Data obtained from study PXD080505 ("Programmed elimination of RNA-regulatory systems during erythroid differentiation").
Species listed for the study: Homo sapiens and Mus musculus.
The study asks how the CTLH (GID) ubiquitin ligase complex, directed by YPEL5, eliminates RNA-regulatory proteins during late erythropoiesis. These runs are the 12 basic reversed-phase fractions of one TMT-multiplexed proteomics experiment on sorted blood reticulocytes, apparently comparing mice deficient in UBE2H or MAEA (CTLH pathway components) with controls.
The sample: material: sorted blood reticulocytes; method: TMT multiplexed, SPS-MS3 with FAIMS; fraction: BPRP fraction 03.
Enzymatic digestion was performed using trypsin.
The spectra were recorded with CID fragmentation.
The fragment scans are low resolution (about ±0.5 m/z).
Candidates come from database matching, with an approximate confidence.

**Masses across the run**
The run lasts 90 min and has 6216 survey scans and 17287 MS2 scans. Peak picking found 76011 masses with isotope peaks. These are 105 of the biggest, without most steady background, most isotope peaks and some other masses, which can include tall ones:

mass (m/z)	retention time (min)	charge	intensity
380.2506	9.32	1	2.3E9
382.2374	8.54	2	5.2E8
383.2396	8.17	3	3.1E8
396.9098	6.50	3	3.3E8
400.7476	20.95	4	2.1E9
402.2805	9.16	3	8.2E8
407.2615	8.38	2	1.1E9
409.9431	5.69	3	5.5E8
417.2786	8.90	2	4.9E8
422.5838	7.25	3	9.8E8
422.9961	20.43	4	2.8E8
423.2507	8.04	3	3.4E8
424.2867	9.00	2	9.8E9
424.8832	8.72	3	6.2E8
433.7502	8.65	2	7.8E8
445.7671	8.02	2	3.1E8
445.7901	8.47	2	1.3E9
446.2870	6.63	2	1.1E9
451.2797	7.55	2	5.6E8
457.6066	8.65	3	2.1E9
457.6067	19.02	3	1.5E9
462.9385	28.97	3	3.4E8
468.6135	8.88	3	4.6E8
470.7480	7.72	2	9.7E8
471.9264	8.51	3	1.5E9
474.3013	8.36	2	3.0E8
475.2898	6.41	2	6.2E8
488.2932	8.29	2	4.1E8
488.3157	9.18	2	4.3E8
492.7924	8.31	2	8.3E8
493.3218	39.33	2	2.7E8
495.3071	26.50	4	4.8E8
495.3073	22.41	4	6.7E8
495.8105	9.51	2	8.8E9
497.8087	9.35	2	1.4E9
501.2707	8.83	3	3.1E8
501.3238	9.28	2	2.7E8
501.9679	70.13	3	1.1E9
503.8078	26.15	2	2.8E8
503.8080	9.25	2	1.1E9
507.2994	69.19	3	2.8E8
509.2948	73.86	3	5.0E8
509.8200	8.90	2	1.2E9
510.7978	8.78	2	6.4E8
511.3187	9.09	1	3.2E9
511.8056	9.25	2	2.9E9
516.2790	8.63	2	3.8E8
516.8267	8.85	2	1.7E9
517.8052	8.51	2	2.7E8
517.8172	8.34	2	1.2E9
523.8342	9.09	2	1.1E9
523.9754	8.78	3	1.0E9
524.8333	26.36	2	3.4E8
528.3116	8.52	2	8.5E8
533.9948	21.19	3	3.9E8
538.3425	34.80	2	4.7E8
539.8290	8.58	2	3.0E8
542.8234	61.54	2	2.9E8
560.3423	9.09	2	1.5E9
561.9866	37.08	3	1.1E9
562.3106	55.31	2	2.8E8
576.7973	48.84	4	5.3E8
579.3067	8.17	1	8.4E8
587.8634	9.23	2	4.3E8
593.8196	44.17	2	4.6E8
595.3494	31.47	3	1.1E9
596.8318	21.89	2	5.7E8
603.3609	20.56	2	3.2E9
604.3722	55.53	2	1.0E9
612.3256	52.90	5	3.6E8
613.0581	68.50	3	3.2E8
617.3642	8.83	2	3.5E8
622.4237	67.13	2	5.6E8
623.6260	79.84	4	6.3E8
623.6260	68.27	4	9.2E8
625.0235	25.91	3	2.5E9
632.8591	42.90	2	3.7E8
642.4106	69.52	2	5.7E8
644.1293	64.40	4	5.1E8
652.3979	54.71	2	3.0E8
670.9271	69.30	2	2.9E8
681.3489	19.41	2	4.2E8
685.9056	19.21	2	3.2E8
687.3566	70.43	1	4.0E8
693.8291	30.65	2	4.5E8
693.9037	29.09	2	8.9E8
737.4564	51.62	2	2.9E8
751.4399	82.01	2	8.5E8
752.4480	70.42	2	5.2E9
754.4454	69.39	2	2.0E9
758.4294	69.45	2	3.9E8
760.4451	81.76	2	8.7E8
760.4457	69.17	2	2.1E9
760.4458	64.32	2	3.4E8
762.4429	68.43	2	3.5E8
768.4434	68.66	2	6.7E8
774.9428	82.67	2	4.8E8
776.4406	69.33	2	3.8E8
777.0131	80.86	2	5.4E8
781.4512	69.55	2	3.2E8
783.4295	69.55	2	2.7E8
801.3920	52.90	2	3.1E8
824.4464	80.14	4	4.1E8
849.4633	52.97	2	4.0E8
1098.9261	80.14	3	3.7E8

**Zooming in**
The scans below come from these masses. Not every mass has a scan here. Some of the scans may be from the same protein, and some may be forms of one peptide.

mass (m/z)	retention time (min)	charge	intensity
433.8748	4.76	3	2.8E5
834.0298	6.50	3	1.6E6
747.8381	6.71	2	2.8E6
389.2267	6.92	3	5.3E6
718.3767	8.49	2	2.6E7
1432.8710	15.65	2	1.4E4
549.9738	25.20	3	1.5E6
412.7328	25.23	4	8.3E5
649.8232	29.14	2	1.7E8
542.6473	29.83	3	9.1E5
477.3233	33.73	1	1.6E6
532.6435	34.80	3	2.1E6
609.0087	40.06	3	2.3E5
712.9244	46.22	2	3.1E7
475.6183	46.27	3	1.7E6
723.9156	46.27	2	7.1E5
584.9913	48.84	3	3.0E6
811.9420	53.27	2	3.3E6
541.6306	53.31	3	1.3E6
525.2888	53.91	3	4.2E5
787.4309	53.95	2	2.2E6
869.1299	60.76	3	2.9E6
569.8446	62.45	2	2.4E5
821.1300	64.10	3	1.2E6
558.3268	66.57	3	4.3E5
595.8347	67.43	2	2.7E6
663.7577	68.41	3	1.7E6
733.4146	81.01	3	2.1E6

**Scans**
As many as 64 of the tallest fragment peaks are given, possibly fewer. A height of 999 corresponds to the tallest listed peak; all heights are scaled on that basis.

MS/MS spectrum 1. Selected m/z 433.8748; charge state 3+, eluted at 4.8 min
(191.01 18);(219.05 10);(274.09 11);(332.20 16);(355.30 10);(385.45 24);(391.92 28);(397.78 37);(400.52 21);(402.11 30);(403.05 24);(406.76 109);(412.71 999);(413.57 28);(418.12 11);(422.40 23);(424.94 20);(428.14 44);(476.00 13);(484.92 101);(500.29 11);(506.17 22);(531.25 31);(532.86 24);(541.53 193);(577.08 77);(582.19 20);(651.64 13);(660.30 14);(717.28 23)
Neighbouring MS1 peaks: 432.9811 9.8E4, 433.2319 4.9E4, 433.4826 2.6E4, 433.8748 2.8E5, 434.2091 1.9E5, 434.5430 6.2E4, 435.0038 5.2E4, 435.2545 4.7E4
Fragment matches:
- y(3), 402.11
- y(4), 531.25
- y(5), 660.30
- y(6), 717.28
- y(8)++, 484.92
- y(9)++, 541.53
- b(2), 219.05
Sequence: M[Oxidation]ALNHGEEQVR - secure, 99%
From: Bisphosphoglycerate mutase (Bpgm, P15327)

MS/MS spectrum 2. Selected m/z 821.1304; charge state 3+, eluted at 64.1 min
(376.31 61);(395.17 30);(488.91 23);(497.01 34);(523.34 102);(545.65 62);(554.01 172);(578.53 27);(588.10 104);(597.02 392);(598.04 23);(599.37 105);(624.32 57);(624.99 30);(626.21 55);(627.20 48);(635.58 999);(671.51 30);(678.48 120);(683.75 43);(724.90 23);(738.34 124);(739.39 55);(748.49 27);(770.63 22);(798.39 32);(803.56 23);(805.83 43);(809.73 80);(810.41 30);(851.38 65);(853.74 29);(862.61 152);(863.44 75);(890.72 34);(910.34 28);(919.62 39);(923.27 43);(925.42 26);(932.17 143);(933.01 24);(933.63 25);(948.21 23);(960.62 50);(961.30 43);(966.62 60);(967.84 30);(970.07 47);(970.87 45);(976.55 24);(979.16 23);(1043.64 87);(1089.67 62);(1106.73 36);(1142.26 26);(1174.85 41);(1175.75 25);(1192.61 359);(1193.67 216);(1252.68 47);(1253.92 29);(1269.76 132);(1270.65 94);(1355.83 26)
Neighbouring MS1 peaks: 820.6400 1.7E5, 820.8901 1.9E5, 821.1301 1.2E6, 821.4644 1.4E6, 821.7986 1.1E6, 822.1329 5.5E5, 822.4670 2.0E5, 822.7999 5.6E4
Fragment matches:
- y(1), 376.31
- y(2), 523.34
- y(3), 624.32
- y(4), 738.34
- y(5), 851.38
- y(6), 966.62
- y(8), 1192.61
- y(8)++, 597.02
- y(9), 1355.83
- y(14)++, 932.17
- b(3), 599.37
- b(8), 1106.73
- b(8)++, 554.01
- b(9), 1269.76
- b(9)++, 635.58
- b(11)++, 748.49
- b(13)++, 862.61
- b(14)++, 919.62
- b(15)++, 970.07
- b(16)++, 1043.64
- b(7)-NH3, 976.55
- y(8)-H2O++ or y(8)-NH3++, 588.10
- y(9)++ or b(4)-H2O, 678.48
- y(4) isotope, 739.39
- y(8) isotope, 1193.67
- b(9) isotope, 1270.65
Sequence: QLK[TMT6plex]PPAELYPEDINTFK[TMT6plex] - secure, 99%
From: MICOS complex subunit Mic60 (Immt, Q8CAQ8)

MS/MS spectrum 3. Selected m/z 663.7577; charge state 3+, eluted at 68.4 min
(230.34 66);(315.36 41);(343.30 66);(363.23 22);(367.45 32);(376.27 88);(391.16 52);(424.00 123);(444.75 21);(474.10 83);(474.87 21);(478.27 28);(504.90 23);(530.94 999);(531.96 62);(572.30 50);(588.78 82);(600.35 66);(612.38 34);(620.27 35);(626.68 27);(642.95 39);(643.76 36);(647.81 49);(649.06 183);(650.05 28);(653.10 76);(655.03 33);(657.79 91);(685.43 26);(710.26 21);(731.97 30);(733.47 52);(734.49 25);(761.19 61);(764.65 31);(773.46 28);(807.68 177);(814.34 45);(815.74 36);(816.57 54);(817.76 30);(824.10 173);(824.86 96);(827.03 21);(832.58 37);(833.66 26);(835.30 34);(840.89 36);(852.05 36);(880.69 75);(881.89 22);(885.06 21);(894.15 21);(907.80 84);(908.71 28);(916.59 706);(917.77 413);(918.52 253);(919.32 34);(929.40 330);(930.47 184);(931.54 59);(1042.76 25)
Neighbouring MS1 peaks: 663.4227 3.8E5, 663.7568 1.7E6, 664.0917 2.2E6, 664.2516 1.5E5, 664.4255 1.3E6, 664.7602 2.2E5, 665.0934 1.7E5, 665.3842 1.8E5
Fragment matches:
- y(1), 376.27
- y(2), 733.47
- y(3)++, 424.00
- y(5)++, 530.94
- y(6)++, 588.78
- y(7)++, 653.10
- y(9)++, 773.46
- y(10)++, 824.10
- b(1), 343.30
- b(4), 685.43
- b(5), 814.34
- b(6), 929.40
- b(10)++, 807.68
- precursor-H2O+++, 657.79
- y(2) isotope, 734.49
- b(6) isotope, 930.47
Sequence: [TMT6plex]-ITQLEDLTLK[TMT6plex]K[TMT6plex] - secure, 99%
From: Kinesin-like protein KIF15 (Kif15, Q6P9L6)

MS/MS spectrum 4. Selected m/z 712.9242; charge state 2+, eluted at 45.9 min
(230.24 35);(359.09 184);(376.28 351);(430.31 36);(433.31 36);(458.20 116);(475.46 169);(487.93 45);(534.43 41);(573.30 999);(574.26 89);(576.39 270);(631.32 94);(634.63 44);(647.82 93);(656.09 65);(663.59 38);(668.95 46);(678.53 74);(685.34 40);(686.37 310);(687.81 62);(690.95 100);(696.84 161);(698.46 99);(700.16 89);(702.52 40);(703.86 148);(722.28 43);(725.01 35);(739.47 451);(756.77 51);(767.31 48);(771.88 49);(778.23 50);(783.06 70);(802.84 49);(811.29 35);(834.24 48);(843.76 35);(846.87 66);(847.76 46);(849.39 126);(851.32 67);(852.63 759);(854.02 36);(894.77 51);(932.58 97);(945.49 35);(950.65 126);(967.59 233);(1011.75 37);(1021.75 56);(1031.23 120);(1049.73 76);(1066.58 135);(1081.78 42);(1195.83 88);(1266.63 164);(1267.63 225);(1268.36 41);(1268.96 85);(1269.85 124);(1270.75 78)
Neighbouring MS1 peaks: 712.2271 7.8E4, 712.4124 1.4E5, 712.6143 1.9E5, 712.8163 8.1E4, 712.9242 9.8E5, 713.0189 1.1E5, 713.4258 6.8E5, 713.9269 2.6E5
Fragment matches:
- y(1), 376.28
- y(2), 475.46
- y(3), 576.39
- y(4), 739.47
- y(5), 852.63
- y(6), 967.59
- y(7), 1066.58
- b(1), 359.09
- b(2), 458.20
- b(3), 573.30
- b(4), 686.37
- b(5), 849.39
- b(6), 950.65
- b(6)-H2O, 932.58
- a(2), 430.31
- precursor-H2O++, 703.86
- b(3) isotope, 574.26
Sequence: [TMT6plex]-EVDIYTVK[TMT6plex] - secure, 99%
From: Protein arginine N-methyltransferase 1 (Prmt1, Q9JIF0) (or a close relative)

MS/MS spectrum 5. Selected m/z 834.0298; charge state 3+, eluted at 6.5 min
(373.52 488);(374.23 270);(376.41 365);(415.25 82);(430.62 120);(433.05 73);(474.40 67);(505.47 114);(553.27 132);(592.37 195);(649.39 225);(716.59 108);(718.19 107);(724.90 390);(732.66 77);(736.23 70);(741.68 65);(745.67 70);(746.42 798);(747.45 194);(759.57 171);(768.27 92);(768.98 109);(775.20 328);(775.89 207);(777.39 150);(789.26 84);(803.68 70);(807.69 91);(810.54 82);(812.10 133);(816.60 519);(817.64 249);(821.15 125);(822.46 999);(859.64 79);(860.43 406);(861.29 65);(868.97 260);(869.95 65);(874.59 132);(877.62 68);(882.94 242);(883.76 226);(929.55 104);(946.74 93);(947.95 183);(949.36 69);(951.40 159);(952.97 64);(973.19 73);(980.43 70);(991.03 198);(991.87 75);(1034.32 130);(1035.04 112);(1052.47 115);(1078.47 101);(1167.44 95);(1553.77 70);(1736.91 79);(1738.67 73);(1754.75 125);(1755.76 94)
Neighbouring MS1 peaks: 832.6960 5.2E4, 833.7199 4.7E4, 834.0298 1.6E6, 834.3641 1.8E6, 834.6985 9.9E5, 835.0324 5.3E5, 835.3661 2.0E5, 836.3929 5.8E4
Fragment matches:
- y(1), 376.41
- y(2), 505.47
- y(3), 592.37
- y(4), 649.39
- y(5), 746.42
- y(6), 860.43
- y(7)++, 474.40
- y(9)++, 553.27
- y(12)++, 724.90
- y(13)++, 775.20
- y(15)++, 882.94
- y(17)++, 991.03
- y(19)++, 1078.47
- b(4), 433.05
- b(7), 736.23
- b(9), 951.40
- b(10), 1052.47
- b(11), 1167.44
- b(14)++, 741.68
- b(15), 1553.77
- b(15)++, 777.39
- b(16)++, 821.15
- b(17), 1754.75
- y(7)-H2O, 929.55
- b(4)-H2O, 415.25
- b(7)-H2O, 718.19
- b(14)-H2O++, 732.66
- b(15)-H2O++, 768.27
- b(16)-H2O++, 812.10
- b(17)-H2O++, 868.97
- b(10)-H2O or y(18)++, 1034.32
- y(5) isotope, 747.45
- y(6) isotope, 861.29
- b(17) isotope, 1755.76
Sequence: DTESSSENTTDNNSASNPGSEK[TMT6plex] - secure, 99%
From: Trinucleotide repeat-containing gene 6B protein (Tnrc6b, Q8BKI2)

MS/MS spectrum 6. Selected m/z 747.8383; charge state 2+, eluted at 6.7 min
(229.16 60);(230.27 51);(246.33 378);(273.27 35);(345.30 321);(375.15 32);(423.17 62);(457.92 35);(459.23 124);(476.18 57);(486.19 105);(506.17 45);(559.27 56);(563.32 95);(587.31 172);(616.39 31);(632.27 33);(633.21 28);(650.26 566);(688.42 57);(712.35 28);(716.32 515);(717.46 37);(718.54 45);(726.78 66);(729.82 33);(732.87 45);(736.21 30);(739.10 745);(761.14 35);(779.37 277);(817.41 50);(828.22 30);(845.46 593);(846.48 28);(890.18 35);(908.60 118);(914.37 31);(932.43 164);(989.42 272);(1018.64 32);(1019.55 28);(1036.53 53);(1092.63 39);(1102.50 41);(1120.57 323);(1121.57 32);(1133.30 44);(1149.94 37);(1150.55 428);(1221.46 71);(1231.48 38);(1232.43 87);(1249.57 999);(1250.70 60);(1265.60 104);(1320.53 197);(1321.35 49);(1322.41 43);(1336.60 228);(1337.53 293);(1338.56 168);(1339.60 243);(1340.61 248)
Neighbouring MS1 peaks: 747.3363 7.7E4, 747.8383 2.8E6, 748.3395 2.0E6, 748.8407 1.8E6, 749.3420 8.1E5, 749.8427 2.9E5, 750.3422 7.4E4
Fragment matches:
- y(2), 246.33
- y(3), 375.15
- y(4), 506.17
- y(5), 563.32
- y(6), 650.26
- y(7), 779.37
- y(8), 908.60
- y(9), 1036.53
- y(10), 1150.55
- b(1), 345.30
- b(2), 459.23
- b(3), 587.31
- b(4), 716.32
- b(5), 845.46
- b(6), 932.43
- b(7), 989.42
- b(8), 1120.57
- b(9), 1249.57
- b(10), 1320.53
- y(2)-NH3, 229.16
- y(6)-H2O, 632.27
- b(6)-H2O, 914.37
- b(8)-H2O, 1102.50
- b(9)-H2O, 1231.48
- b(9)-NH3, 1232.43
- a(3), 559.27
- a(4), 688.42
- a(5), 817.41
- precursor-H2O++, 739.10
- b(4) isotope, 717.46
- b(5) isotope, 846.48
- b(8) isotope, 1121.57
- b(9) isotope, 1250.70
- b(10) isotope, 1321.35
Sequence: [TMT6plex]-DNQEESGMEAR - secure, 99%
From: CAAX prenyl protease 1 homolog (Zmpste24, Q80W54)

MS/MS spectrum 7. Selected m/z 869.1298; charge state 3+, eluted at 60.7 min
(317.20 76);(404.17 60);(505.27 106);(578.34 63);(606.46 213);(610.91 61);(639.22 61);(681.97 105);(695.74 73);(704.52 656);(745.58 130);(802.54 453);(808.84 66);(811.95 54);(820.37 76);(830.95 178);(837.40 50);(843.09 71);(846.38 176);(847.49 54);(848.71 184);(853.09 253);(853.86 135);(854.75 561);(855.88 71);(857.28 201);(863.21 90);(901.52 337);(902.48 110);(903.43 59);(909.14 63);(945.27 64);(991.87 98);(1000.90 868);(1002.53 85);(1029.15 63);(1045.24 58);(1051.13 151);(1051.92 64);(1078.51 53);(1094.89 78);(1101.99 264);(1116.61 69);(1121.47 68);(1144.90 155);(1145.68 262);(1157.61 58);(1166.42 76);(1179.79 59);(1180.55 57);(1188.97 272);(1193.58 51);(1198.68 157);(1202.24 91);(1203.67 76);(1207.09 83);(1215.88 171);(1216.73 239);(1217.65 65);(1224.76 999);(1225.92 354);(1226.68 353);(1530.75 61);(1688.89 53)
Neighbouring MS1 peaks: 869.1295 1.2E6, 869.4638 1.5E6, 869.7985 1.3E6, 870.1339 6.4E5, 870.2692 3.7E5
Fragment matches:
- y(10), 846.38
- y(12), 1002.53
- y(13), 1116.61
- y(14), 1215.88
- y(19)++, 853.09
- y(22)++, 1000.90
- y(23)++, 1051.13
- y(24)++, 1101.99
- b(1), 317.20
- b(2), 404.17
- b(3), 505.27
- b(4), 606.46
- b(7), 901.52
- b(13)++, 745.58
- b(15)++, 830.95
- b(17)++, 909.14
- b(21)++, 1045.24
- b(22)++, 1094.89
- y(14)-NH3, 1198.68
- y(22)-H2O++, 991.87
- b(24)-H2O++, 1157.61
- b(25)-H2O++, 1207.09
- b(6) or b(14)++, 802.54
- precursor-H2O+++, 863.21
- y(10) isotope, 847.49
Sequence: [TMT6plex]-SSTTPVVPAEGLVNGVGASGGVSGVR, carrying a sodium ion in place of a proton (+21.982 Da) at an undetermined site - uncertain, 40%
From: a variant or close relative of EH domain-binding protein 1-like protein 1 (Ehbp1l1, Q99MS7), if the peptide is right

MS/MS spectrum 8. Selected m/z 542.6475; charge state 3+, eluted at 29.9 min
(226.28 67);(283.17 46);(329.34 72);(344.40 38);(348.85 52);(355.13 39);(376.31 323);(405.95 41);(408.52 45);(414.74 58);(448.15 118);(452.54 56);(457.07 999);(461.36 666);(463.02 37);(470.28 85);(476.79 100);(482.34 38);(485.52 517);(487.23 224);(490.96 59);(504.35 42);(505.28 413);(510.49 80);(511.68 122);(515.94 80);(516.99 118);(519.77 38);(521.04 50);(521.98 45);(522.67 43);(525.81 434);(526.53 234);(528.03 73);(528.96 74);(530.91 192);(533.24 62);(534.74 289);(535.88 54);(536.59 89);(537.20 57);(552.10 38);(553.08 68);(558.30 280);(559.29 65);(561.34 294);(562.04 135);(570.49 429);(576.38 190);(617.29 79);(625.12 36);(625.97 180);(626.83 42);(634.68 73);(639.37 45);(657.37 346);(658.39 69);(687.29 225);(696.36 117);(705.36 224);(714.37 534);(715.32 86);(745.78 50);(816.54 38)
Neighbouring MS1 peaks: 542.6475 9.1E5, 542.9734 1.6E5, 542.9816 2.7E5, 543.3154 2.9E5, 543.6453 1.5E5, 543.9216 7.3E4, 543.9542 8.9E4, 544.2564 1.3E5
Fragment matches: no ion series assigned
Sequence: not identified

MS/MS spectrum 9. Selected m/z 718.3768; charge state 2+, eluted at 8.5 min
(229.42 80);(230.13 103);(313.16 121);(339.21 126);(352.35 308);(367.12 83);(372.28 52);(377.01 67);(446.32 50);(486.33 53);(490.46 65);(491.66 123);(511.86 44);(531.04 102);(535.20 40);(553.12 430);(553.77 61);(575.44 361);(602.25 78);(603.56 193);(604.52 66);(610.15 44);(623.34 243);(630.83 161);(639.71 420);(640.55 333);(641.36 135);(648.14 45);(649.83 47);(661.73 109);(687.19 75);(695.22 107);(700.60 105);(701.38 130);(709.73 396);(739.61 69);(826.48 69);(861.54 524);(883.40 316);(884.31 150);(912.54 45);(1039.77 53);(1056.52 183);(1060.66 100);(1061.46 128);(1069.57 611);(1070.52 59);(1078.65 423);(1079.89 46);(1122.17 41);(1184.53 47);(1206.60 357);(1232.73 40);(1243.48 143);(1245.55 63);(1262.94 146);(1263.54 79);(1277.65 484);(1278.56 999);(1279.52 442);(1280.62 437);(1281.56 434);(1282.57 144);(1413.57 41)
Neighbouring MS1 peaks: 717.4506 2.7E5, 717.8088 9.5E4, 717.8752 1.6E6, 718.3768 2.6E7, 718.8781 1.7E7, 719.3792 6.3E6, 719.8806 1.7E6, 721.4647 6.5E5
Fragment matches: no ion series assigned
Sequence: not identified

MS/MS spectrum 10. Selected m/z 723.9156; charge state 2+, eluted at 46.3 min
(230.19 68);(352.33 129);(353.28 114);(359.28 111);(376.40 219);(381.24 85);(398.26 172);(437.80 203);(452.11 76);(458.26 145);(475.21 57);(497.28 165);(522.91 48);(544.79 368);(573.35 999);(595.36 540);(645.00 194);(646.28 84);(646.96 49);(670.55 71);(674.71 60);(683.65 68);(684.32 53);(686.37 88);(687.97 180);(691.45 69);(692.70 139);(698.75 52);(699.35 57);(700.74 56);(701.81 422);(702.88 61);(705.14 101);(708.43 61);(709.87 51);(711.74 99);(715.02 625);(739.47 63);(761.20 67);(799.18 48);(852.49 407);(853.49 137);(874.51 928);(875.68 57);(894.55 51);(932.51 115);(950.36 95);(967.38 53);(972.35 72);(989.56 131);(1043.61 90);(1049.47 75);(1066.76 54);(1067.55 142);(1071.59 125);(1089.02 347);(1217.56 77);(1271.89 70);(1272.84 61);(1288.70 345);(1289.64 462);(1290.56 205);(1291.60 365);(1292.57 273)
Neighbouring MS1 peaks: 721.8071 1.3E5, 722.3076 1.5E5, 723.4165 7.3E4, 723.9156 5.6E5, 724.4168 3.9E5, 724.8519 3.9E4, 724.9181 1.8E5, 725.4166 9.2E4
Fragment matches: no ion series assigned
Sequence: no reliable match

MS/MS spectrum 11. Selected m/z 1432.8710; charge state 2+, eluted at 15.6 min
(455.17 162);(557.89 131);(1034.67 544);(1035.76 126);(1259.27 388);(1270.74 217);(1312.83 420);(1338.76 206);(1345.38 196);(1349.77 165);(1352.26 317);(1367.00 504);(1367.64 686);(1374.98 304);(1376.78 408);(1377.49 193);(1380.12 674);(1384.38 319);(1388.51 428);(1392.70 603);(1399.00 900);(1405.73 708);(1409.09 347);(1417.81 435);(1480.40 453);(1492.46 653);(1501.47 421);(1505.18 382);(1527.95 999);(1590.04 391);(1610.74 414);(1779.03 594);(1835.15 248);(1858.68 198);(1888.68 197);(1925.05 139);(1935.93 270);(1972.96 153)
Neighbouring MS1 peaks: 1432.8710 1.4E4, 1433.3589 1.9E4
Fragment matches: no ion series assigned
Sequence: none found

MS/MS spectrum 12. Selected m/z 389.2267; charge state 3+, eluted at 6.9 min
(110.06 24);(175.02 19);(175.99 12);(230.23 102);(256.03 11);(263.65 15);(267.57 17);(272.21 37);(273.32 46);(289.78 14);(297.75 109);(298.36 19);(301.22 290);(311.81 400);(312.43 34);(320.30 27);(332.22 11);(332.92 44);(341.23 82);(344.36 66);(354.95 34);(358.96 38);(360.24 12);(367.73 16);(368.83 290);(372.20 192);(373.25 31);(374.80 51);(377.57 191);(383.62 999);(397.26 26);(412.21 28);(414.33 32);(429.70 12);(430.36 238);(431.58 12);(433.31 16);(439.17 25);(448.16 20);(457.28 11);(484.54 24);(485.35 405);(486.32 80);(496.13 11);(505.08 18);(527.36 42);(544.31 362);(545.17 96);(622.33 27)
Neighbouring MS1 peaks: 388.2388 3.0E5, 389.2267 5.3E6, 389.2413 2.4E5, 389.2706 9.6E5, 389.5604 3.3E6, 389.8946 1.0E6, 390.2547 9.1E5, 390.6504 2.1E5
Fragment matches:
- y(2), 272.21
- y(4), 430.36
- y(5), 544.31
- y(6)++, 341.23
- b(1), 301.22
- b(2), 414.33
- b(3), 485.35
- b(4), 622.33
- b(4)++, 311.81
- b(5)++, 368.83
- precursor-H2O+++, 383.62
- imm. H, 110.06
- b(3) isotope, 486.32
- y(5) isotope, 545.17
Sequence: [TMT6plex]-ALAHNGTPR - secure, 99%
From: Ras-related GTP-binding protein C (Rragc, Q99K70)

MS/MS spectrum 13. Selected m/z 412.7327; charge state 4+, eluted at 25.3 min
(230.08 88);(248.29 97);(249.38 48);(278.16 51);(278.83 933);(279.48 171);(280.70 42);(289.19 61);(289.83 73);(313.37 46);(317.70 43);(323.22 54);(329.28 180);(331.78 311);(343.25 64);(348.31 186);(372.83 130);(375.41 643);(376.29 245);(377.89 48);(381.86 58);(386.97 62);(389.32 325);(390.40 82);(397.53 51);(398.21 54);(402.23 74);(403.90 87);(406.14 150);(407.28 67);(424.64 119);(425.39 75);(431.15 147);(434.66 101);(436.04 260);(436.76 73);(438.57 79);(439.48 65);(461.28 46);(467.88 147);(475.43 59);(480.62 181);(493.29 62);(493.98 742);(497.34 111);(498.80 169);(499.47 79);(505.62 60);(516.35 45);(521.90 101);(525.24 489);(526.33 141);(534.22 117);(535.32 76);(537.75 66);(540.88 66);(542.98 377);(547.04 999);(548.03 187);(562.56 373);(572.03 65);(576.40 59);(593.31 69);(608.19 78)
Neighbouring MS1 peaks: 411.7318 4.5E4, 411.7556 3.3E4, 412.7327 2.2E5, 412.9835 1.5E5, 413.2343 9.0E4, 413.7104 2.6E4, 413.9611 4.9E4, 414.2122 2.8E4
Fragment matches:
- y(3), 534.22
- y(7)++, 493.98
- y(8)++, 562.56
- y(8)+++, 375.41
- b(1), 329.28
- b(3), 525.24
- b(4)++, 331.78
- b(5)++, 389.32
- a(3), 497.34
- b(3) isotope, 526.33
Sequence: [TMT6plex]-VPVHDVTDASK[TMT6plex] with a sodium ion in place of a proton (+21.982 Da); the site is not settled - probable, 90%
From: Filamin-A (Flna, Q8BTM8)

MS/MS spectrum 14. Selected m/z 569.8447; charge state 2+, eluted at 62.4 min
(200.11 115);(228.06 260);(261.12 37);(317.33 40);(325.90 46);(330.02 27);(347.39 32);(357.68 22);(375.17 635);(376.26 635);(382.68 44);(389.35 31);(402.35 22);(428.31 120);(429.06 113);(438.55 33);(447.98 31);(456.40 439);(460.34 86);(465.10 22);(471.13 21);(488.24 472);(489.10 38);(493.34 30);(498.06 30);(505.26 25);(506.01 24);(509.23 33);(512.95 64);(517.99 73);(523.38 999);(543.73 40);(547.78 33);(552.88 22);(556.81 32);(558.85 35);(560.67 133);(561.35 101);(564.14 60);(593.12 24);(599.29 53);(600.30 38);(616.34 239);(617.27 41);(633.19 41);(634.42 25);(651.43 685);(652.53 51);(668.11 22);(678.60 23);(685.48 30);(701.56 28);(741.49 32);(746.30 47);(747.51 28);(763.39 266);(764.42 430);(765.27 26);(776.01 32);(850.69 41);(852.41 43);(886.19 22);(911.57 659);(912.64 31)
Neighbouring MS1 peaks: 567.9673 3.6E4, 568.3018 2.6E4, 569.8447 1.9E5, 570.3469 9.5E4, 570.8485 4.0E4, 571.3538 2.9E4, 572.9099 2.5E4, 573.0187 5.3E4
Fragment matches:
- y(1), 376.26
- y(2), 523.38
- y(3), 651.43
- y(4), 764.42
- y(5), 911.57
- y(5)++, 456.40
- b(2), 228.06
- b(3), 375.17
- b(4), 488.24
- b(5), 616.34
- b(6), 763.39
- b(5)-NH3, 599.29
- b(6)-NH3, 746.30
- a(2), 200.11
- a(4), 460.34
- precursor-H2O++, 560.67
- b(4) isotope, 489.10
- b(5) isotope, 617.27
- y(3) isotope, 652.53
- y(4) isotope, 765.27
- y(5) isotope, 912.64
Sequence: NIFLQFK[TMT6plex] - secure, 99%
From: Double-stranded RNA-specific adenosine deaminase (Adar, Q99MU3)

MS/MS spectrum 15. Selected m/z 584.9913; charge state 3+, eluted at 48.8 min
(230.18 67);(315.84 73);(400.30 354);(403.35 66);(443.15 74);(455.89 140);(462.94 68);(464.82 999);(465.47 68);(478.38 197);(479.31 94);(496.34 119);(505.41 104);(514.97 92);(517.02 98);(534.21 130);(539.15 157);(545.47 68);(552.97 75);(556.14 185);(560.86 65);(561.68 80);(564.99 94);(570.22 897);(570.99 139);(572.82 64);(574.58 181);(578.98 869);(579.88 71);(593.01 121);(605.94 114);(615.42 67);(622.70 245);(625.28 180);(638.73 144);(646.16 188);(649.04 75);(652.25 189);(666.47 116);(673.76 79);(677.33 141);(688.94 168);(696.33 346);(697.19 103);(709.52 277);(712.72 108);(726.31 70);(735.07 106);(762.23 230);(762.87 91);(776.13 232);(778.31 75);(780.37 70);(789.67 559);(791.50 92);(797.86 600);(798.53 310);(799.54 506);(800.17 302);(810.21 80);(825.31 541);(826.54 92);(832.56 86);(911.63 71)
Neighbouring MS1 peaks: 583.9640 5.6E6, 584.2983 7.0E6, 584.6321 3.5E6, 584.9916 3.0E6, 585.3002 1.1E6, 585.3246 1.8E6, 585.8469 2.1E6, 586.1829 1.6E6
Fragment matches:
- y(4), 400.30
- y(5), 556.14
- y(7), 726.31
- y(9)++, 464.82
- y(11)++, 564.99
- y(12)++, 638.73
- y(13)++, 688.94
- b(2), 478.38
- b(3), 625.28
- b(4), 696.33
- b(5), 825.31
- b(10)++, 677.33
- b(13)++, 789.67
- y(5)-NH3, 539.15
- y(6)-NH3, 652.25
- b(7)-H2O++, 505.41
- precursor-H2O+++, 578.98
- b(4) isotope, 697.19
Sequence: [TMT6plex]-FTFAETTGLRPGAR - secure, 99%
From: Signal-induced proliferation-associated protein 1 (Sipa1, P46062)

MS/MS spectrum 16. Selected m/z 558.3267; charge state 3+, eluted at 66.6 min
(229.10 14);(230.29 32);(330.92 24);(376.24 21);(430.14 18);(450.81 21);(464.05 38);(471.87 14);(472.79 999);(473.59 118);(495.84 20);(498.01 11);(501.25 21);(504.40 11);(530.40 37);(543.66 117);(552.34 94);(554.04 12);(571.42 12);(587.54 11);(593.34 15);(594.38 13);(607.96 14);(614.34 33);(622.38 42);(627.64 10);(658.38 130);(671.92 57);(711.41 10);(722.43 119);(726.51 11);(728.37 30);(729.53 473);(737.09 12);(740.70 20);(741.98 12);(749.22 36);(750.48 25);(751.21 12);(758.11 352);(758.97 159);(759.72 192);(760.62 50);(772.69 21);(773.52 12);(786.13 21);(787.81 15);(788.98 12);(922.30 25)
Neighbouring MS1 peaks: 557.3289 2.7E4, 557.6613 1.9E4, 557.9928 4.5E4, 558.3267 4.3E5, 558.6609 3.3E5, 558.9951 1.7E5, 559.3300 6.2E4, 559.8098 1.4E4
Fragment matches:
- y(6), 922.30
- y(7)++, 530.40
- y(9)++, 622.38
- y(10)++, 671.92
- b(1), 330.92
- b(3), 501.25
- b(4), 614.34
- precursor-H2O+++, 552.34
Sequence: [TMT6plex]-TVALDGTLFQK[TMT6plex], carrying a sodium ion in place of a proton (+21.982 Da) at an undetermined site - outside chance, 35%
From: Structural maintenance of chromosomes protein 1A (Smc1a, Q9CU62), if the peptide is right

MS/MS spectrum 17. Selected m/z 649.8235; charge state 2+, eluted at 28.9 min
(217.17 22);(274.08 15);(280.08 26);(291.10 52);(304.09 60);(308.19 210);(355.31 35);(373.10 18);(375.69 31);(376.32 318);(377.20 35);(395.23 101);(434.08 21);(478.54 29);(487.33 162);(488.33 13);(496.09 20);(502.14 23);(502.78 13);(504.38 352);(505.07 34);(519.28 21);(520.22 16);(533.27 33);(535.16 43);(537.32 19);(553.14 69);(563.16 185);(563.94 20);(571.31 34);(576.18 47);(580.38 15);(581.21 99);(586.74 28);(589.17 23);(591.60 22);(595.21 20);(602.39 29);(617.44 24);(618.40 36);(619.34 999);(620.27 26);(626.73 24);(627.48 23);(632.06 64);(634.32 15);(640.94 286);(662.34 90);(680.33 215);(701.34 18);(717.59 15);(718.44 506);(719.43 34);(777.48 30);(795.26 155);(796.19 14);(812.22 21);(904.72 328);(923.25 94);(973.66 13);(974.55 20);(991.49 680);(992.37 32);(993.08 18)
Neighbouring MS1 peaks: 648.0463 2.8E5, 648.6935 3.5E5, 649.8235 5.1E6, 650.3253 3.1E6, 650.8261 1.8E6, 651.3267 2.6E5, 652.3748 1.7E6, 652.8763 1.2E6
Fragment matches:
- y(1), 376.32
- y(2), 504.38
- y(3), 619.34
- y(4), 718.44
- y(5), 904.72
- y(6), 991.49
- b(2), 308.19
- b(3), 395.23
- b(4), 581.21
- b(5), 680.33
- b(6), 795.26
- b(7), 923.25
- y(3)-NH3, 602.39
- b(4)-H2O, 563.16
- b(5)-H2O, 662.34
- a(2), 280.08
- y(2)-NH3 or y(6)-H2O++, 487.33
- precursor-H2O++, 640.94
- y(3) isotope, 620.27
- y(4) isotope, 719.43
- b(6) isotope, 796.19
- y(6) isotope, 992.37
Sequence: FC[Carbamidomethyl]SWVDQK[TMT6plex] - secure, 99%
From: Bisphosphoglycerate mutase (Bpgm, P15327)

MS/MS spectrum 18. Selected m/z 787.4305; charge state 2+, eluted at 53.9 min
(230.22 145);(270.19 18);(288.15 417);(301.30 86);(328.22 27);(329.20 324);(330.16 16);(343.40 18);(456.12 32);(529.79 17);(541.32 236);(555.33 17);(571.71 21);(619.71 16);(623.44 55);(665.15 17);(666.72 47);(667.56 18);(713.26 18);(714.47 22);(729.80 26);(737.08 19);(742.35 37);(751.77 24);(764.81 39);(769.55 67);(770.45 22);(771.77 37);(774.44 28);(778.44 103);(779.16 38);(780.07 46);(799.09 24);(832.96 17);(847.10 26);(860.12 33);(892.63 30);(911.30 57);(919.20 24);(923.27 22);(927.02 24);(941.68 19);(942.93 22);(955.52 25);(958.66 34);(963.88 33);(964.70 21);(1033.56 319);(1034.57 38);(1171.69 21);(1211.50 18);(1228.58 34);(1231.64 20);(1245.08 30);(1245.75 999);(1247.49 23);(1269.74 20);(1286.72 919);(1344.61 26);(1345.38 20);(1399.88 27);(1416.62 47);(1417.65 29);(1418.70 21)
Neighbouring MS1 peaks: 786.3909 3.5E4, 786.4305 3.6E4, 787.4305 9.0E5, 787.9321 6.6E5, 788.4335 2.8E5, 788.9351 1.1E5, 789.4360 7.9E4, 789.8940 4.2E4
Fragment matches:
- y(2), 288.15
- y(8), 1033.56
- y(10), 1245.75
- y(10)++, 623.44
- b(1), 329.20
- b(3), 541.32
- b(6), 911.30
- b(8), 1171.69
- b(9), 1286.72
- b(10), 1399.88
- y(2)-H2O, 270.19
- y(6)-NH3, 774.44
- y(10)-NH3, 1228.58
- b(9)-NH3, 1269.74
- a(1), 301.30
- precursor-H2O++, 778.44
- y(8) isotope, 1034.57
Sequence: [TMT6plex]-VPDNQQFLDLR - secure, 99%
From: GTP-binding protein 2 (Gtpbp2, Q3UJK4)

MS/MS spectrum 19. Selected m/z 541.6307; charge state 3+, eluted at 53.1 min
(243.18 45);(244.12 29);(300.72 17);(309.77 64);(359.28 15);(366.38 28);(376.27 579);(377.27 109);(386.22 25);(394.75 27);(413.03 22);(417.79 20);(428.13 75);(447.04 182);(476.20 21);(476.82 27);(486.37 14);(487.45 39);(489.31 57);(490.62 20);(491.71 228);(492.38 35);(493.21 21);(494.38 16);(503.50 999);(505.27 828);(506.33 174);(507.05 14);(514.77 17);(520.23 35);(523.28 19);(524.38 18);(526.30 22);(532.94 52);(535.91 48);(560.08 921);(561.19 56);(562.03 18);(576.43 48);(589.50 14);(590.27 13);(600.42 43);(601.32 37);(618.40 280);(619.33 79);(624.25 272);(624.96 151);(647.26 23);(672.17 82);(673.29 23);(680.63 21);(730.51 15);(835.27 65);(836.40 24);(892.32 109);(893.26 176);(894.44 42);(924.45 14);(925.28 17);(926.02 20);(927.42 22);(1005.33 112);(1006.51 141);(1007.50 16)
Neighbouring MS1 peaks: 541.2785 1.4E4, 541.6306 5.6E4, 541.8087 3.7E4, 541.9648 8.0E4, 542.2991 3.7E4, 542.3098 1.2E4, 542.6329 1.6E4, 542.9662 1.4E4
Fragment matches:
- y(1), 376.27
- y(2), 505.27
- y(3), 618.40
- y(3)++, 309.77
- y(5)++, 394.75
- y(6)++, 476.20
- b(6), 672.17
- b(7), 835.27
- b(8), 892.32
- b(8)++, 447.04
- b(9), 1005.33
- b(9)++, 503.50
- b(10)++, 560.08
- b(11)++, 624.25
- y(3)-H2O, 600.42
- y(1) isotope, 377.27
- y(2) isotope, 506.33
- y(3) isotope, 619.33
- b(6) isotope, 673.29
- b(7) isotope, 836.40
Sequence: C[Carbamidomethyl]QQLAAYGILEK[TMT6plex] - secure, 99%
From: COP9 signalosome complex subunit 4 (Cops4, O88544)

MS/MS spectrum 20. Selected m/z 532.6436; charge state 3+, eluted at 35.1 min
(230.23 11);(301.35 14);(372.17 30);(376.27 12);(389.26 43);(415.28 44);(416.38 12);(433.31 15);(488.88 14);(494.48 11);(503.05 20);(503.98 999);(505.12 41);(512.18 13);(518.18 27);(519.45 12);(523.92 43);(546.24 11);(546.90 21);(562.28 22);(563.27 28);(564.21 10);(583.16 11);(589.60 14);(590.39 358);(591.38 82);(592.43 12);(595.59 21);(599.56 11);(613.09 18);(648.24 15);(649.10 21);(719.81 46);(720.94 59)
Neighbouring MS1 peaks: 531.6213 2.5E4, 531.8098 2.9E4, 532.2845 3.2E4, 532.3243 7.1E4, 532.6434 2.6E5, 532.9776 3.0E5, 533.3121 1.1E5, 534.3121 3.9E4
Fragment matches: no ion series assigned
Sequence: no confident match

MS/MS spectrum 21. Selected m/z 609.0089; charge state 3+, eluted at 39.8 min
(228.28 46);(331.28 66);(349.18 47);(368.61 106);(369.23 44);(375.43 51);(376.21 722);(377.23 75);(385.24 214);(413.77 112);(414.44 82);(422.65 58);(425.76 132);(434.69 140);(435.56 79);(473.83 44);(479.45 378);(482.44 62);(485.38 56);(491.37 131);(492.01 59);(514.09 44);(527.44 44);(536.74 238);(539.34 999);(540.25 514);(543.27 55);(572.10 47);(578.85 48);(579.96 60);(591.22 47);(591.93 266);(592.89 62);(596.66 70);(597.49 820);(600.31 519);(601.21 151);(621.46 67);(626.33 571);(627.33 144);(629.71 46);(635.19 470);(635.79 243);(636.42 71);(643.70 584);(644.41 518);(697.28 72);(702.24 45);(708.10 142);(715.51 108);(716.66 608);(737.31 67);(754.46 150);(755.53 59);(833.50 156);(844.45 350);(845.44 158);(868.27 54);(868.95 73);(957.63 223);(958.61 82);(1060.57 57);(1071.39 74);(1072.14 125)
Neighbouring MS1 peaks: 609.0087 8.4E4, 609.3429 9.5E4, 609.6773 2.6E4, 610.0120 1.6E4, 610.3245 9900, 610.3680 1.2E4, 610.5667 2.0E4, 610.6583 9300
Fragment matches:
- y(1), 376.21
- y(2), 539.34
- y(3), 626.33
- y(4), 754.46
- y(5)++, 434.69
- y(6)++, 491.37
- b(3), 485.38
- b(5), 715.51
- b(6), 844.45
- b(6)++, 422.65
- b(7), 957.63
- b(7)++, 479.45
- b(8)++, 536.74
- b(9)++, 600.31
- b(10)++, 643.70
- y(8)-H2O++, 597.49
- b(6)-H2O++, 413.77
- b(11)-H2O++, 716.66
- y(1) isotope, 377.23
- y(3) isotope, 627.33
- y(4) isotope, 755.53
- b(6) isotope, 845.44
- b(7) isotope, 958.61
Sequence: [TMT6plex]-IAAETELNQSYK[TMT6plex] - secure, 99%
From: Importin-8 (Ipo8, Q7TMY7)

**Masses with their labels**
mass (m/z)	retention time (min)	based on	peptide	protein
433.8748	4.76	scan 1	M[Oxidation]ALNHGEEQVR	Bpgm
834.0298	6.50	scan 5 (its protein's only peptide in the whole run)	DTESSSENTTDNNSASNPGSEK[TMT6plex]	Tnrc6b (rests on one peptide)
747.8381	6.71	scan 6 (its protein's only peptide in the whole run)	[TMT6plex]-DNQEESGMEAR	Zmpste24 (rests on one peptide)
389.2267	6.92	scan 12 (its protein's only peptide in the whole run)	[TMT6plex]-ALAHNGTPR	Rragc (rests on one peptide)
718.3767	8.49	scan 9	unassigned	-
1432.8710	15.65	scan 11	unassigned	-
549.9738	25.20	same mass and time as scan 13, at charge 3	[TMT6plex]-VPVHDVTDASK[TMT6plex] + a sodium ion in place of a proton (+21.982 Da) (site open)	Flna
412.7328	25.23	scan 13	[TMT6plex]-VPVHDVTDASK[TMT6plex], carrying a sodium ion in place of a proton (+21.982 Da) at an undetermined site	Flna
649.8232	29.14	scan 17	FC[Carbamidomethyl]SWVDQK[TMT6plex]	Bpgm
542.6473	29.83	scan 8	unassigned	-
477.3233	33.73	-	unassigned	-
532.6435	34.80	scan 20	unassigned	-
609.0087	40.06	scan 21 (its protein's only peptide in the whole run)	[TMT6plex]-IAAETELNQSYK[TMT6plex]	Ipo8 (rests on one peptide)
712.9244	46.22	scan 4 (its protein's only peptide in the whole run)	[TMT6plex]-EVDIYTVK[TMT6plex]	Prmt1 (or a close relative) (rests on one peptide)
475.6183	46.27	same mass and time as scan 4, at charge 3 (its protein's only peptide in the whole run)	[TMT6plex]-EVDIYTVK[TMT6plex]	Prmt1 (or a close relative) (rests on one peptide)
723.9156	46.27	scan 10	unassigned	-
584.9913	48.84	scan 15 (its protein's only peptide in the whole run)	[TMT6plex]-FTFAETTGLRPGAR	Sipa1 (rests on one peptide)
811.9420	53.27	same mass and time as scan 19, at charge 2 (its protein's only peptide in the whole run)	C[Carbamidomethyl]QQLAAYGILEK[TMT6plex]	Cops4 (rests on one peptide)
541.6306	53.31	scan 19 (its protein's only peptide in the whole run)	C[Carbamidomethyl]QQLAAYGILEK[TMT6plex]	Cops4 (rests on one peptide)
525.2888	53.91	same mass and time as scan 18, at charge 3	[TMT6plex]-VPDNQQFLDLR	Gtpbp2
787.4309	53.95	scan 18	[TMT6plex]-VPDNQQFLDLR	Gtpbp2
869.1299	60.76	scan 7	[TMT6plex]-SSTTPVVPAEGLVNGVGASGGVSGVR, carrying a sodium ion in place of a proton (+21.982 Da) at an undetermined site (only a guess)	a variant or close relative of Ehbp1l1, if the peptide is right
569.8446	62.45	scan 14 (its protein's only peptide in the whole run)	NIFLQFK[TMT6plex]	Adar (rests on one peptide)
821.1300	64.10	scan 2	QLK[TMT6plex]PPAELYPEDINTFK[TMT6plex]	Immt
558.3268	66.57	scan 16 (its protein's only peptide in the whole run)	[TMT6plex]-TVALDGTLFQK[TMT6plex] with a sodium ion in place of a proton (+21.982 Da) (unlocalised) (only a guess)	Smc1a, if the peptide is right (rests on one peptide)
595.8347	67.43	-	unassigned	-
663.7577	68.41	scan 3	[TMT6plex]-ITQLEDLTLK[TMT6plex]K[TMT6plex]	Kif15
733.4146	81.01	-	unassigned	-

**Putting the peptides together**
- Scans 1 and 17: 2 peptides of Bisphosphoglycerate mutase (Bpgm, P15327). These scans cover residues 22-29 and 103-113 of its 259 residues.